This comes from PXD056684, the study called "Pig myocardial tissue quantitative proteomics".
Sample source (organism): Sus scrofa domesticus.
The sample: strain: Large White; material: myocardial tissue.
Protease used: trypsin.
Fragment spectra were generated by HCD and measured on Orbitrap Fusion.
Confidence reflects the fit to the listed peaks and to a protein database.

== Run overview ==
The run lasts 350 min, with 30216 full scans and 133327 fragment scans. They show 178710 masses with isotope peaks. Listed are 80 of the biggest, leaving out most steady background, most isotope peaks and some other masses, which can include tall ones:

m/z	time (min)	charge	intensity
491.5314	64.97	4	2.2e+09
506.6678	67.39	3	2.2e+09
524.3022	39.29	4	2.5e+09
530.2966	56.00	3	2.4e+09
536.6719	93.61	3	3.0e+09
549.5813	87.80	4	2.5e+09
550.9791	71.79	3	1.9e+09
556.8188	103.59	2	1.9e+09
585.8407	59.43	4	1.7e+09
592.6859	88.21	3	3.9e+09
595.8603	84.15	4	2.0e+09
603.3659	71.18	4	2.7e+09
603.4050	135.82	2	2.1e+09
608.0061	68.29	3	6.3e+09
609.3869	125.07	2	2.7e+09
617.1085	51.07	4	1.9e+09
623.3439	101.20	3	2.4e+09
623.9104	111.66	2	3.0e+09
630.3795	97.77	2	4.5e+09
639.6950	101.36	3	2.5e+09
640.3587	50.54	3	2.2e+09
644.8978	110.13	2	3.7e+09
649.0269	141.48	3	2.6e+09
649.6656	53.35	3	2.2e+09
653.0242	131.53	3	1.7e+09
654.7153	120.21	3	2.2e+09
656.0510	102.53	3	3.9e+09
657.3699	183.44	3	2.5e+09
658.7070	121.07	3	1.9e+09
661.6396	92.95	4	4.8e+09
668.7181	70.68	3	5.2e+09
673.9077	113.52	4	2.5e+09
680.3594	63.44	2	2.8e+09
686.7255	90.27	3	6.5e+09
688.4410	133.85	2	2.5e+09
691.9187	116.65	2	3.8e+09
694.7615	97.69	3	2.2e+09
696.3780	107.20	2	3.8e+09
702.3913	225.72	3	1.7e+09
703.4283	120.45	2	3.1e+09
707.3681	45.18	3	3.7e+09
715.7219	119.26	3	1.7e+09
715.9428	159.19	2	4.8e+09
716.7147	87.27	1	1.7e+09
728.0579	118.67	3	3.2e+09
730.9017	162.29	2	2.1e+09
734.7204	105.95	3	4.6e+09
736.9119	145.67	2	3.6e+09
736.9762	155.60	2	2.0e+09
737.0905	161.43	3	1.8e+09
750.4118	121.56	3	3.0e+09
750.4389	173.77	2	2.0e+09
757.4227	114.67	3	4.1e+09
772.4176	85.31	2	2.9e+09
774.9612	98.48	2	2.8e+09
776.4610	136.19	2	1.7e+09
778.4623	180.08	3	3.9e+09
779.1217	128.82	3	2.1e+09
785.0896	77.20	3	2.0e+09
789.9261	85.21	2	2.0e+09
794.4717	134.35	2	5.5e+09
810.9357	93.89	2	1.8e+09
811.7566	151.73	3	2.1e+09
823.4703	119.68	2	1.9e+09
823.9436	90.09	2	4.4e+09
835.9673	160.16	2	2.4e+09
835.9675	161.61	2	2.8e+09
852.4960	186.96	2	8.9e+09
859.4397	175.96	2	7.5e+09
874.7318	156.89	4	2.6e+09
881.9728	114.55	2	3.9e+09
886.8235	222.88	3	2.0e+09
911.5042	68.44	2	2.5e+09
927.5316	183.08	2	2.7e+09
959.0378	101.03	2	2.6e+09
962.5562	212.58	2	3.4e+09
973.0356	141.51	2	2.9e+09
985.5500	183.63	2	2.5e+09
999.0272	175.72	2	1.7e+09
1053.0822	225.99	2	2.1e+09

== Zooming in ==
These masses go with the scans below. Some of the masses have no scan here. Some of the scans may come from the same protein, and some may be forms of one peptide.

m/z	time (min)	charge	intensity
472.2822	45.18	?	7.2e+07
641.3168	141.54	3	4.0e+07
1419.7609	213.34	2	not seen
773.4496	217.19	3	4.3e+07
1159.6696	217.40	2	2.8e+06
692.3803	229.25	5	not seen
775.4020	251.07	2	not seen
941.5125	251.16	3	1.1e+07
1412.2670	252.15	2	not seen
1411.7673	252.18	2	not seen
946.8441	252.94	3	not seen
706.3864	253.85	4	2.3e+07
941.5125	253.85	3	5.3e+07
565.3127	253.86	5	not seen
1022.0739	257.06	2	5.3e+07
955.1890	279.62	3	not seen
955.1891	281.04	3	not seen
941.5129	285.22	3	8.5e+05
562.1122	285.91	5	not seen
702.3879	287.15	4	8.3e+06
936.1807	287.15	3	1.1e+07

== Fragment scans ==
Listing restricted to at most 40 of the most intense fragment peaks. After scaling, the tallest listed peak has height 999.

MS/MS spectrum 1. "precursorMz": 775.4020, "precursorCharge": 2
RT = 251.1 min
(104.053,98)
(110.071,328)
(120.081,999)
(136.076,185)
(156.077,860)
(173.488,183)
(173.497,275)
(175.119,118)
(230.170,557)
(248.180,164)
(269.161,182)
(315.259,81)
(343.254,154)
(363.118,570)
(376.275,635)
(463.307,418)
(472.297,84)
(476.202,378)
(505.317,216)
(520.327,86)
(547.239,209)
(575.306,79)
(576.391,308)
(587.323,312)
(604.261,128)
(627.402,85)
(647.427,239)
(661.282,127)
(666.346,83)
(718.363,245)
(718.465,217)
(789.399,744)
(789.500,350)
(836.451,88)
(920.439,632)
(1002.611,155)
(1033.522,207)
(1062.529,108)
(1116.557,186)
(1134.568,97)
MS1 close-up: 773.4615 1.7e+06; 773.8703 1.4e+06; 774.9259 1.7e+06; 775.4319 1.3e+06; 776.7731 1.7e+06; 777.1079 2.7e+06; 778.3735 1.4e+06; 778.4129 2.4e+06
Proposed sequence: [TMT6plex]-IEDMAMLTFLH
Confidence: very high
Protein: Myosin-7 (MYH7, P79293)
Annotated peaks: imm M = 104.053, imm H = 110.071, imm F = 120.081, y_1 = 156.077, tag ion = 230.170, y_2 = 269.161, a_1 = 315.259, b_1 = 343.254, b_2 = 472.297, b_3 = 587.323, b_4 = 718.363, b_5 = 789.399, b_6 = 920.439, b_7 = 1033.522, b_8-H2O = 1116.557, b_8 = 1134.568

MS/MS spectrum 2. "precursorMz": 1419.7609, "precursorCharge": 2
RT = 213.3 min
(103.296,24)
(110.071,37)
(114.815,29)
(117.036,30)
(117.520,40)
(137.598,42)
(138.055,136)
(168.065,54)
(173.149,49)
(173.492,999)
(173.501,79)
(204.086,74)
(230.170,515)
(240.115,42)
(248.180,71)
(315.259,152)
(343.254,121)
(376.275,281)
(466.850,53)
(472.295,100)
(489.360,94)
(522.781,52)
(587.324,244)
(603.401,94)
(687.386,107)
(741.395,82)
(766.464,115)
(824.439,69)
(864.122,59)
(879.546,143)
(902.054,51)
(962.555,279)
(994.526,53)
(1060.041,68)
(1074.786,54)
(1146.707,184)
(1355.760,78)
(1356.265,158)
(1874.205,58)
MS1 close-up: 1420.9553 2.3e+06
Compared with scan 1, this peptide measures about 1288.72 Da heavier. Recurring here: that scan's b_1, b_2 and b_3.
Proposed sequence: [TMT6plex]-IEDM[Oxidation]AM[Oxidation]LTFLHEPAVLYNLK[TMT6plex]
Confidence: high
Protein: Myosin-7 (MYH7, P79293)
Annotated peaks: imm H = 110.071, tag ion = 230.170, a_1 = 315.259, b_1 = 343.254, y_1 = 376.275, b_2 = 472.295, y_2 = 489.360, b_3 = 587.324, y_3 = 603.401, b_5-CH4SO = 741.395, y_4 = 766.464, y_5 = 879.546, y_8 = 1146.707

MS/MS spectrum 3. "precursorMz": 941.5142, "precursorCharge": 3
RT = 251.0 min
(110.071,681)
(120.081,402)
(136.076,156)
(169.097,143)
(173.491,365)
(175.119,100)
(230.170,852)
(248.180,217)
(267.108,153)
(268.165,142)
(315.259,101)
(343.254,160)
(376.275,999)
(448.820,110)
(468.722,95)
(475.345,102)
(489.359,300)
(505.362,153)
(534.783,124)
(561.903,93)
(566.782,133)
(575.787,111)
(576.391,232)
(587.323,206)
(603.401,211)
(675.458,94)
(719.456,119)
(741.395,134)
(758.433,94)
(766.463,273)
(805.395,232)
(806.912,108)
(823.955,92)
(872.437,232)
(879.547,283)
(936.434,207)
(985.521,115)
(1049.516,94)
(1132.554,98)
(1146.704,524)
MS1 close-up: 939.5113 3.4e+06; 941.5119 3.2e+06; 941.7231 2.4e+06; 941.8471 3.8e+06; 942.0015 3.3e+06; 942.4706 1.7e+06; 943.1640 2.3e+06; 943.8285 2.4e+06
Compared with scan 2, this peptide measures about 15.99 Da lighter. Recurring here: scan 2's b_1, b_3, y_1, y_2, y_3, y_4, y_5 and y_8.
Proposed sequence: [TMT6plex]-IEDM[Oxidation]AMLTFLHEPAVLYNLK[TMT6plex]
Confidence: very high
Protein: Myosin-7 (MYH7, P79293)
Annotated peaks: imm H = 110.071, imm F = 120.081, imm Y = 136.076, internal PA = 169.097, tag ion = 230.170, internal HE = 267.108, internal PAV = 268.165, a_1 = 315.259, b_1 = 343.254, y_1 = 376.275, y_2 = 489.359, b_3 = 587.323, y_3 = 603.401, b_5-CH4SO = 741.395, y_4 = 766.463, b_5 = 805.395, b_6-CH4SO = 872.437, y_5 = 879.547, b_6 = 936.434, b_7-CH4SO = 985.521, b_7 = 1049.516, b_8-H2O = 1132.554, y_8 = 1146.704

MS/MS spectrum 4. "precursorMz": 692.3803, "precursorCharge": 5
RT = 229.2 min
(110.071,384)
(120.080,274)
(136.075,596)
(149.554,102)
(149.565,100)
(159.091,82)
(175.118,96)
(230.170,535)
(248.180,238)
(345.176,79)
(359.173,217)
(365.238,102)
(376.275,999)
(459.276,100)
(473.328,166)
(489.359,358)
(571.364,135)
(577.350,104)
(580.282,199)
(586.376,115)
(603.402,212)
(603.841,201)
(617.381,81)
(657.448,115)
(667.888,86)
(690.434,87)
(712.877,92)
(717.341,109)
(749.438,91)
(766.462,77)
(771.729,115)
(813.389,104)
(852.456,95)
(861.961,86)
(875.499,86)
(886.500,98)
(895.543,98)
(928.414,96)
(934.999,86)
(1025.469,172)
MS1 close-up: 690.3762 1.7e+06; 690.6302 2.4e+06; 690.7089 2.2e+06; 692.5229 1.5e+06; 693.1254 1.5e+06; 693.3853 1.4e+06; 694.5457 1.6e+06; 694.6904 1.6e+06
Against scan 2, the neutral mass is about 619.36 Da heavier. The peaks in common include scan 2's y_1, y_2, y_3 and y_4.
Proposed sequence: [TMT6plex]-FDK[TMT6plex]IEDM[Oxidation]AM[Oxidation]LTFLHEPAVLYNLK[TMT6plex]
Confidence: high
Protein: Myosin-7 (MYH7, P79293)
Annotated peaks: imm H = 110.071, imm F = 120.080, imm Y = 136.075, tag ion = 230.170, y_1 = 376.275, y_2 = 489.359, y_3-NH3 = 586.376, y_3 = 603.402, b_6++ = 603.841, b_8++ = 712.877, y_4-NH3 = 749.438, y_4 = 766.462

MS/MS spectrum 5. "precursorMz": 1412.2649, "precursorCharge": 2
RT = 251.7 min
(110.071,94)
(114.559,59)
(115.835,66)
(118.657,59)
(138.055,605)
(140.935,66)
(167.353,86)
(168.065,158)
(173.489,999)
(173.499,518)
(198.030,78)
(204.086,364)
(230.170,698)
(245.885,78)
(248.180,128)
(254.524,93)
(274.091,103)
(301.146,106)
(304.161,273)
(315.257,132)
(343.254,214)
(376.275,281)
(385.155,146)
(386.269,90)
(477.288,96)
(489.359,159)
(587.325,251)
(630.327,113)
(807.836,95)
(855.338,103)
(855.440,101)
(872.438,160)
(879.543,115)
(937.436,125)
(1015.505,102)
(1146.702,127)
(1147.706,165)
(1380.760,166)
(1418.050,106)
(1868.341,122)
Proposed sequence: [TMT6plex]-IEDMAM[Oxidation]LTFLHEPAVLYNLK[TMT6plex] as its M+1 isotope
Confidence: low
Close rivals: [TMT6plex]-IEDM[Oxidation]AMLTFLHEPAVLYNLK[TMT6plex] as its M+1 isotope [low]
These differ only in where the modification sits.
Protein: Myosin-7 (MYH7, P79293)
Annotated peaks for the first candidate: imm H = 110.071, tag ion = 230.170, a_1 = 315.257, b_1 = 343.254, y_1 = 376.275, y_2 = 489.359, b_3 = 587.325, b_6-CH4SO = 872.438, y_5 = 879.543, y_8 = 1146.702, y_8 13C = 1147.706

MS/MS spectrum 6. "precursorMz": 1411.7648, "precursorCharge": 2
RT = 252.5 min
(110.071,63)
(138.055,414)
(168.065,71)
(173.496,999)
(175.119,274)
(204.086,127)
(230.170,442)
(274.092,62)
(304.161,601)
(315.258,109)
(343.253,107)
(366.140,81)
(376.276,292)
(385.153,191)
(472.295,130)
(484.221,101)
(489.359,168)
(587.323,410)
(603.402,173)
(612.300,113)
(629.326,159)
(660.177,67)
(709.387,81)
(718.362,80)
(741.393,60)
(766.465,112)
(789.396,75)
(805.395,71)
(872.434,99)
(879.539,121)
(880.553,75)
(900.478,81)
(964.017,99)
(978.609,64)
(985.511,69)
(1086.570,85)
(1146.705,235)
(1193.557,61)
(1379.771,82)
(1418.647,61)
Same neutral mass as scan 3, in a different charge state, but 2 min later. A modification may sit on another residue here, which would move the fragments between the two sites. Recurring here: that scan's b_1, b_3, y_1, y_2, y_3, y_4, y_5 and y_8.
Proposed sequence: [TMT6plex]-IEDMAM[Oxidation]LTFLHEPAVLYNLK[TMT6plex]
Confidence: high
Protein: Myosin-7 (MYH7, P79293)
Annotated peaks: imm H = 110.071, tag ion = 230.170, a_1 = 315.258, b_1 = 343.253, y_1 = 376.276, b_2 = 472.295, y_2 = 489.359, b_3 = 587.323, y_3 = 603.402, b_4 = 718.362, y_4 = 766.465, b_5 = 789.396, b_6-CH4SO = 872.434, y_5 = 879.539, y_6 = 978.609, b_8-CH4SO = 1086.570, y_8 = 1146.705, parent-CH4SO++ = 1379.771

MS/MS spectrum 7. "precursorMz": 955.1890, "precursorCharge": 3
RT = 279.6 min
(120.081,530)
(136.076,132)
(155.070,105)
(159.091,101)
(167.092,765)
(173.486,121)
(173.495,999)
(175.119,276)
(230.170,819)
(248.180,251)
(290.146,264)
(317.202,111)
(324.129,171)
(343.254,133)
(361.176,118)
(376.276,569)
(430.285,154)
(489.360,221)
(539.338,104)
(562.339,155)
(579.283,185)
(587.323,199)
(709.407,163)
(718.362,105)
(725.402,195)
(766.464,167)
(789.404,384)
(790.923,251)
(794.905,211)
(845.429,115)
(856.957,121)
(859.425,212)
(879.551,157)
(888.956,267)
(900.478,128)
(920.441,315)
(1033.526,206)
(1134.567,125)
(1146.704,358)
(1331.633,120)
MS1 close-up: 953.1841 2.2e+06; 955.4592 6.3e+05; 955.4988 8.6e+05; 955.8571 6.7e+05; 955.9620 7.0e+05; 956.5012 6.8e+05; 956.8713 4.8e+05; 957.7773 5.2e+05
Against scan 2, the neutral mass is about 25.04 Da heavier. Recurring here: that scan's b_1, b_3, y_1, y_2, y_4, y_5 and y_8.
Proposed sequence: [TMT6plex]-IEDMAMLTFLH[Carbamidomethyl]EPAVLYNLK[TMT6plex]
Confidence: moderate
Protein: Myosin-7 (MYH7, P79293), if the peptide is right
Annotated peaks: imm F = 120.081, imm Y = 136.076, tag ion = 230.170, b_1 = 343.254, y_1 = 376.276, y_2 = 489.360, b_3 = 587.323, b_4 = 718.362, y_4 = 766.464, b_5 = 789.404, b_11++ = 794.905, b_12++ = 859.425, y_5 = 879.551, b_6 = 920.441, b_7 = 1033.526, b_8 = 1134.567, y_8 = 1146.704

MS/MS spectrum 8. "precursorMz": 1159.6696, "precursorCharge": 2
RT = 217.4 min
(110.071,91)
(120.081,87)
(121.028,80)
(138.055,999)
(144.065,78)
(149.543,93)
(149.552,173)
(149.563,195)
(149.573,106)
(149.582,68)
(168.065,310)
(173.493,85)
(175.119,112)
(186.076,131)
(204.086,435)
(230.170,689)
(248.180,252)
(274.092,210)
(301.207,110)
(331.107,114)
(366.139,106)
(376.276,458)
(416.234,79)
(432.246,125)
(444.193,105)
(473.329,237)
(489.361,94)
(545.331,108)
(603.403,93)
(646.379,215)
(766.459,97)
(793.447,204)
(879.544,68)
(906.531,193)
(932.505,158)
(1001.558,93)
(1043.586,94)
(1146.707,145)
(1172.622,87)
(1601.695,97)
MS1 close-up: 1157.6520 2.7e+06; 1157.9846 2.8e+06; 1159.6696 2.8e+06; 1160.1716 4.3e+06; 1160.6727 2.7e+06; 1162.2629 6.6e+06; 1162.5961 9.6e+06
Compared with scan 6, this peptide measures about 504.19 Da lighter. The peaks in common include that scan's y_1, y_2, y_3, y_4, y_5 and y_8.
Proposed sequence: [TMT6plex]-AMLTFLHEPAVLYNLK[TMT6plex]
Confidence: very high
Protein: Myosin-7 (MYH7, P79293)
Annotated peaks: imm H = 110.071, imm F = 120.081, tag ion = 230.170, b_1 = 301.207, y_1 = 376.276, b_2 = 432.246, y_2 = 489.361, b_3 = 545.331, y_3 = 603.403, b_4 = 646.379, y_4 = 766.459, b_5 = 793.447, y_5 = 879.544, b_6 = 906.531, b_7 = 1043.586, y_8 = 1146.707, b_8 = 1172.622

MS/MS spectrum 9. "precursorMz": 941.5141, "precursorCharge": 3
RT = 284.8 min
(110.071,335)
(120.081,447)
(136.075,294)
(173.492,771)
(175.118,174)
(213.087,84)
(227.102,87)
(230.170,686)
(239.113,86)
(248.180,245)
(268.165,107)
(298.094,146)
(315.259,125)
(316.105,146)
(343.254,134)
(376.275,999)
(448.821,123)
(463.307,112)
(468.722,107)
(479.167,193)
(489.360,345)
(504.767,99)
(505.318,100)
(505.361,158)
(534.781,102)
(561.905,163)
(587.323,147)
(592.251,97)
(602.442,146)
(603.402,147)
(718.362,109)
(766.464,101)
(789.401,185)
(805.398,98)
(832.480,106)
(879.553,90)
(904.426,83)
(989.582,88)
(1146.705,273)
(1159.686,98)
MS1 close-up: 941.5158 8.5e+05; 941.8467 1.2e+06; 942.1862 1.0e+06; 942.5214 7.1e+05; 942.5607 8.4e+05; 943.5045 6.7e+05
The same precursor as scan 3, but 34 min later. A modification may sit on another residue here, which would move the fragments between the two sites. Shared peaks include scan 3's b_1, b_3, y_1, y_2, y_3, y_4, y_5 and y_8.
Proposed sequence: [TMT6plex]-IEDMAM[Oxidation]LTFLHEPAVLYNLK[TMT6plex]
Confidence: very high
Protein: Myosin-7 (MYH7, P79293)
Annotated peaks: imm H = 110.071, imm F = 120.081, imm Y = 136.075, internal EP = 227.102, tag ion = 230.170, internal PAV = 268.165, a_1 = 315.259, b_1 = 343.254, y_1 = 376.275, y_2 = 489.360, b_3 = 587.323, y_3 = 603.402, b_4 = 718.362, y_4 = 766.464, b_5 = 789.401, y_5 = 879.553, y_8 = 1146.705

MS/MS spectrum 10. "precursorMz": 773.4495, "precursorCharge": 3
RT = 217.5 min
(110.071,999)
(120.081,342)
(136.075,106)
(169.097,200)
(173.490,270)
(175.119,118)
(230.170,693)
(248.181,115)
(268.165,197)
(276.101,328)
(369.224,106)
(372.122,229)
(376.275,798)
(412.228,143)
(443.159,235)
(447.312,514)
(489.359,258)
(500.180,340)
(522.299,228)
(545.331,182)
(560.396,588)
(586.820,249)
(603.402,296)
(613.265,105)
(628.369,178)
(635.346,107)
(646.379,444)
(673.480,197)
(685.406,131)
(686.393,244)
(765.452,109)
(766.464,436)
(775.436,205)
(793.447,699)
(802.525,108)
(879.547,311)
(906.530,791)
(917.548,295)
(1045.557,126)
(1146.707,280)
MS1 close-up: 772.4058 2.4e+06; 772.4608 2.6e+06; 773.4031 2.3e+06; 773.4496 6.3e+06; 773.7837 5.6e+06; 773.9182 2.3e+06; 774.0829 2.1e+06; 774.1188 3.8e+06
Same neutral mass as scan 8, at another charge and at about the same time. The peaks in common include scan 8's b_5, b_6, y_1, y_2, y_3, y_4, y_5 and y_8.
Proposed sequence: [TMT6plex]-AMLTFLHEPAVLYNLK[TMT6plex]
Confidence: very high
Protein: Myosin-7 (MYH7, P79293)
Annotated peaks: imm H = 110.071, imm F = 120.081, imm Y = 136.075, internal PA = 169.097, tag ion = 230.170, internal PAV = 268.165, y_1 = 376.275, y_2 = 489.359, b_7++ = 522.299, b_3 = 545.331, b_8++ = 586.820, y_3 = 603.402, b_4-H2O = 628.369, b_9++ = 635.346, b_4 = 646.379, a_5 = 765.452, y_4 = 766.464, b_5-H2O = 775.436, b_5 = 793.447, y_5 = 879.547, b_6 = 906.530, y_8 = 1146.707

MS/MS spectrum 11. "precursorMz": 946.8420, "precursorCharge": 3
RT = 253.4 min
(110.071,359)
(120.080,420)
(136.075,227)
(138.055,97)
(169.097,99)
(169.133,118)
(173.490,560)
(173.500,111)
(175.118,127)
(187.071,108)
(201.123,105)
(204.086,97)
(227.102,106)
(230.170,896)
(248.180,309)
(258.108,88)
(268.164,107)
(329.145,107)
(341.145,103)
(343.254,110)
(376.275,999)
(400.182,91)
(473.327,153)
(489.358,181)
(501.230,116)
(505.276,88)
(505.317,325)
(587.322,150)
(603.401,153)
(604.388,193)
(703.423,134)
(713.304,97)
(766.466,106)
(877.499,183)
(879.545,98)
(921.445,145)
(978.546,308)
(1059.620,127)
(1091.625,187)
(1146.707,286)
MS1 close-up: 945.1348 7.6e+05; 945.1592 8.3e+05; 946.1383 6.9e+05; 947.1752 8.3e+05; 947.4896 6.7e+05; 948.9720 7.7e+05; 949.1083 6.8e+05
The same neutral mass as scan 2, in a different charge state, but 40 min later. The peaks in common include that scan's b_1, b_3, y_1, y_2, y_3, y_4, y_5 and y_8.
Proposed sequence: [TMT6plex]-IEDM[Oxidation]AM[Oxidation]LTFLHEPAVLYNLK[TMT6plex]
Confidence: high
Protein: Myosin-7 (MYH7, P79293)
Annotated peaks: imm H = 110.071, imm F = 120.080, imm Y = 136.075, tag ion = 230.170, internal PAV = 268.164, b_1 = 343.254, y_1 = 376.275, y_2 = 489.358, b_3 = 587.322, y_3 = 603.401, y_4 = 766.466, y_5 = 879.545, y_8 = 1146.707

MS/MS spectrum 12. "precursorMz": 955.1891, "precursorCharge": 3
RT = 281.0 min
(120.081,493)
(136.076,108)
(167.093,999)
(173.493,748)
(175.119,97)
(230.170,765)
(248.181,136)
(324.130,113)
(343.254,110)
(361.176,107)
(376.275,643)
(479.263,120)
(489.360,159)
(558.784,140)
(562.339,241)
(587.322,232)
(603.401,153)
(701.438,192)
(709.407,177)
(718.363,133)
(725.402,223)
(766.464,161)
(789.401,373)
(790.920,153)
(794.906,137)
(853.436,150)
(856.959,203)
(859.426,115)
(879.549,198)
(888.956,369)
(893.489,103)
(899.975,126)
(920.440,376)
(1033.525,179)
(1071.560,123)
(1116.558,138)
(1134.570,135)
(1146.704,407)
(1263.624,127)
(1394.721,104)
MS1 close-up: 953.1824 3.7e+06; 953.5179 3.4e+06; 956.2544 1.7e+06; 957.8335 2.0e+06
Compared with scan 2, this peptide measures about 25.04 Da heavier. Recurring here: that scan's b_1, b_3, y_1, y_2, y_3, y_4, y_5 and y_8.
Proposed sequence: [TMT6plex]-IEDMAMLTFLH[Carbamidomethyl]EPAVLYNLK[TMT6plex]
Confidence: high
Protein: Myosin-7 (MYH7, P79293)
Annotated peaks: imm F = 120.081, imm Y = 136.076, tag ion = 230.170, internal H[Carbamidomethyl]E = 324.130, b_1 = 343.254, y_1 = 376.275, y_2 = 489.360, b_3 = 587.322, y_3 = 603.401, b_4 = 718.363, y_4 = 766.464, b_5 = 789.401, b_11++ = 794.906, b_12++ = 859.426, y_5 = 879.549, b_6 = 920.440, b_7 = 1033.525, b_8-H2O = 1116.558, b_8 = 1134.570, y_8 = 1146.704, b_9-H2O = 1263.624, b_10 = 1394.721

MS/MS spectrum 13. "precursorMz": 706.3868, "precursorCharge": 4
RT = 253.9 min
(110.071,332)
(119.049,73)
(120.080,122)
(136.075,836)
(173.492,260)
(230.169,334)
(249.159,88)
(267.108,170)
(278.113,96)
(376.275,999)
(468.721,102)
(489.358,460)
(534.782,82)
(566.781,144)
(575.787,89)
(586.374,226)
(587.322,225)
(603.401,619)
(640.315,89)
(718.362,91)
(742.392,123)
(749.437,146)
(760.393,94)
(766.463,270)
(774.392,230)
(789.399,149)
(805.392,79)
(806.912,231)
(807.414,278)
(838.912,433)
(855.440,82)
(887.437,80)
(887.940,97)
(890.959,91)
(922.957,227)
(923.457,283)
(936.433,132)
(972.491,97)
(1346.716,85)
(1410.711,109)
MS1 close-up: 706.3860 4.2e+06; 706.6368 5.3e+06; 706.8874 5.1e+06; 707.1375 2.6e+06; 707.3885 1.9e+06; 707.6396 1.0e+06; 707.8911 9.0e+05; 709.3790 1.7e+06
Same neutral mass as scan 9, at another charge, but 31 min earlier. Shared peaks include scan 9's b_3, b_4, b_5, y_1, y_2, y_3 and y_4.
Proposed sequence: [TMT6plex]-IEDMAM[Oxidation]LTFLHEPAVLYNLK[TMT6plex]
Confidence: very high
Protein: Myosin-7 (MYH7, P79293)
Annotated peaks: imm H = 110.071, imm F = 120.080, imm Y = 136.075, tag ion = 230.169, internal HE = 267.108, internal YN = 278.113, y_1 = 376.275, y_2 = 489.358, y_3-NH3 = 586.374, b_3 = 587.322, y_3 = 603.401, b_4 = 718.362, y_4-NH3 = 749.437, y_4 = 766.463, b_11++ = 774.392, b_5 = 789.399, b_12++ = 838.912, b_13++ = 887.437, b_13++ 13C = 887.940, b_14++ = 922.957, b_14++ 13C = 923.457, b_6 = 936.433, b_15++ = 972.491, b_10-CH4SO = 1346.716, b_10 = 1410.711

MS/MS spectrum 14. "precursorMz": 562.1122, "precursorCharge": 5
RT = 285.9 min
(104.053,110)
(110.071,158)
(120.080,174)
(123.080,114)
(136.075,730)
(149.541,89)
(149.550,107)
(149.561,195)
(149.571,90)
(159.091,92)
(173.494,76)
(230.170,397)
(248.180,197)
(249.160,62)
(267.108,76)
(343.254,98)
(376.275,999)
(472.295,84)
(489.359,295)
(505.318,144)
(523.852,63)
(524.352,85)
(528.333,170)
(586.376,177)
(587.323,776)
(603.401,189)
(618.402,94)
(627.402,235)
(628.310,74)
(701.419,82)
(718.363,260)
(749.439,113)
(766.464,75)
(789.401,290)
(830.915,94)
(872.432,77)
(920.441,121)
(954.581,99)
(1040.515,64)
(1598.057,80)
Relative to scan 12, the neutral mass is about 57.02 Da lighter. Recurring here: that scan's b_3, b_4, b_5, b_6, y_1, y_2, y_3 and y_4. Moved by the same mass, divided by the ion's charge: that scan's b_12++ to 830.915.
Proposed sequence: [TMT6plex]-IEDMAMLTFLHEPAVLYNLK[TMT6plex]
Confidence: very high
Protein: Myosin-7 (MYH7, P79293)
Annotated peaks: imm M = 104.053, imm H = 110.071, imm F = 120.080, imm Y = 136.075, tag ion = 230.170, internal HE = 267.108, b_1 = 343.254, y_1 = 376.275, b_2 = 472.295, y_2 = 489.359, y_3-NH3 = 586.376, b_3 = 587.323, y_3 = 603.401, b_4 = 718.363, y_4-NH3 = 749.439, y_4 = 766.464, b_5 = 789.401, b_12++ = 830.915, b_6 = 920.441

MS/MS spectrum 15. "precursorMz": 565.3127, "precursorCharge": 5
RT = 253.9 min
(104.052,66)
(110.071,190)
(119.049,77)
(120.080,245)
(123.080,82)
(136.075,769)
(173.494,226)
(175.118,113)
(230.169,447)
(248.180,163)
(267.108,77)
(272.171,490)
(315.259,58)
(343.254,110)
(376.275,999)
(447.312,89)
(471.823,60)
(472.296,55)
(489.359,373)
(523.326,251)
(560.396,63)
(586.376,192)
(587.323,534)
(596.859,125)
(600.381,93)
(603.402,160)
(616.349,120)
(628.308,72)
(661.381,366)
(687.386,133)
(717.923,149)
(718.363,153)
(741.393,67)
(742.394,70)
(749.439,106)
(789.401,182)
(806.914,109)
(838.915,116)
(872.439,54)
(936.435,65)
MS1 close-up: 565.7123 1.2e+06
The same neutral mass as scan 3, at another charge, but 3 min later. A modification may sit on another residue here, which would move the fragments between the two sites. Shared peaks include that scan's b_1, b_3, b_6, y_1, y_2 and y_3.
Proposed sequence: [TMT6plex]-IEDMAM[Oxidation]LTFLHEPAVLYNLK[TMT6plex]
Confidence: very high
Protein: Myosin-7 (MYH7, P79293)
Annotated peaks: imm M = 104.052, imm H = 110.071, imm F = 120.080, imm Y = 136.075, tag ion = 230.169, internal HE = 267.108, a_1 = 315.259, b_1 = 343.254, y_1 = 376.275, b_2 = 472.296, y_2 = 489.359, y_3-NH3 = 586.376, b_3 = 587.323, y_3 = 603.402, b_4 = 718.363, y_4-NH3 = 749.439, b_5 = 789.401, b_12++ = 838.915, b_6-CH4SO = 872.439, b_6 = 936.435

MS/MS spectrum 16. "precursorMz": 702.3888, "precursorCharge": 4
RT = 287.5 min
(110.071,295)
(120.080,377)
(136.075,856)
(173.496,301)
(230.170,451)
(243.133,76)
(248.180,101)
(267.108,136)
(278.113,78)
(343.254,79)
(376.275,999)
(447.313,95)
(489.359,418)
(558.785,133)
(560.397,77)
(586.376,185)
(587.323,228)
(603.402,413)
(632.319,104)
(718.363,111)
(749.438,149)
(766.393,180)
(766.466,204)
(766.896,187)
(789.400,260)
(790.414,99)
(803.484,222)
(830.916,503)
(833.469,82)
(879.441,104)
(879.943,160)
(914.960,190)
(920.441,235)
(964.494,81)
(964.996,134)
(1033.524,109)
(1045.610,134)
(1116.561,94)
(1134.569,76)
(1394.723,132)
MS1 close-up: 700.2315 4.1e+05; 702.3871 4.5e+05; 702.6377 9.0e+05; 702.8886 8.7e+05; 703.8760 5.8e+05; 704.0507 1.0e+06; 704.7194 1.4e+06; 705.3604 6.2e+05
Same neutral mass as scan 14, at another charge, but 2 min later. Shared peaks include scan 14's b_4, b_5, b_6, b_12++, y_1, y_2, y_3 and y_4.
Proposed sequence: [TMT6plex]-IEDMAMLTFLHEPAVLYNLK[TMT6plex]
Confidence: very high
Protein: Myosin-7 (MYH7, P79293)
Annotated peaks: imm H = 110.071, imm F = 120.080, imm Y = 136.075, tag ion = 230.170, internal HE = 267.108, internal YN = 278.113, b_1 = 343.254, y_1 = 376.275, y_2 = 489.359, y_3-NH3 = 586.376, b_3 = 587.323, y_3 = 603.402, b_4 = 718.363, y_4-NH3 = 749.438, b_11++ = 766.393, y_4 = 766.466, b_11++ 13C = 766.896, b_5 = 789.400, b_12++ = 830.916, b_13++ = 879.441, b_13++ 13C = 879.943, b_14++ = 914.960, b_6 = 920.441, b_15++ = 964.494, b_15++ 13C = 964.996, b_7 = 1033.524, b_8-H2O = 1116.561, b_8 = 1134.569, b_10 = 1394.723

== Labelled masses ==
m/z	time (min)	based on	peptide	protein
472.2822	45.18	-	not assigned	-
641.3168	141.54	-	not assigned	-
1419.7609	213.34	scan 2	[TMT6plex]-IEDM[Oxidation]AM[Oxidation]LTFLHEPAVLYNLK[TMT6plex]	MYH7
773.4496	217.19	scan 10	[TMT6plex]-AMLTFLHEPAVLYNLK[TMT6plex]	MYH7
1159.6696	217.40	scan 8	[TMT6plex]-AMLTFLHEPAVLYNLK[TMT6plex]	MYH7
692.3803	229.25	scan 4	[TMT6plex]-FDK[TMT6plex]IEDM[Oxidation]AM[Oxidation]LTFLHEPAVLYNLK[TMT6plex]	MYH7
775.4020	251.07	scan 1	[TMT6plex]-IEDMAMLTFLH	MYH7
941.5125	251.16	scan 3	[TMT6plex]-IEDM[Oxidation]AMLTFLHEPAVLYNLK[TMT6plex]	MYH7
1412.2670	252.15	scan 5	[TMT6plex]-IEDMAM[Oxidation]LTFLHEPAVLYNLK[TMT6plex] as its M+1 isotope (site uncertain)	MYH7
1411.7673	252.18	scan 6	[TMT6plex]-IEDMAM[Oxidation]LTFLHEPAVLYNLK[TMT6plex]	MYH7
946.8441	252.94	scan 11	[TMT6plex]-IEDM[Oxidation]AM[Oxidation]LTFLHEPAVLYNLK[TMT6plex]	MYH7
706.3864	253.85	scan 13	[TMT6plex]-IEDMAM[Oxidation]LTFLHEPAVLYNLK[TMT6plex]	MYH7
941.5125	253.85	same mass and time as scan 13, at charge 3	[TMT6plex]-IEDMAM[Oxidation]LTFLHEPAVLYNLK[TMT6plex]	MYH7
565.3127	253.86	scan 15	[TMT6plex]-IEDMAM[Oxidation]LTFLHEPAVLYNLK[TMT6plex]	MYH7
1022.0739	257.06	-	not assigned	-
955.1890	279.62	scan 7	[TMT6plex]-IEDMAMLTFLH[Carbamidomethyl]EPAVLYNLK[TMT6plex] (uncertain)	MYH7, if the peptide is right
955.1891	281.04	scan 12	[TMT6plex]-IEDMAMLTFLH[Carbamidomethyl]EPAVLYNLK[TMT6plex]	MYH7
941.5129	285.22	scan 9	[TMT6plex]-IEDMAM[Oxidation]LTFLHEPAVLYNLK[TMT6plex]	MYH7
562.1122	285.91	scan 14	[TMT6plex]-IEDMAMLTFLHEPAVLYNLK[TMT6plex]	MYH7
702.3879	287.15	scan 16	[TMT6plex]-IEDMAMLTFLHEPAVLYNLK[TMT6plex]	MYH7
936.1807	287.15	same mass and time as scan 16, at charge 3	[TMT6plex]-IEDMAMLTFLHEPAVLYNLK[TMT6plex]	MYH7

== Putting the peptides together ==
- Scans 1, 2, 3, 4, 5, 6, 8, 9, 10, 11, 12, 13, 14, 15 and 16: 4 peptides of Myosin-7 (MYH7, P79293). These scans cover residues 84-106 of its 1935 residues. Scan 7 may belong here too.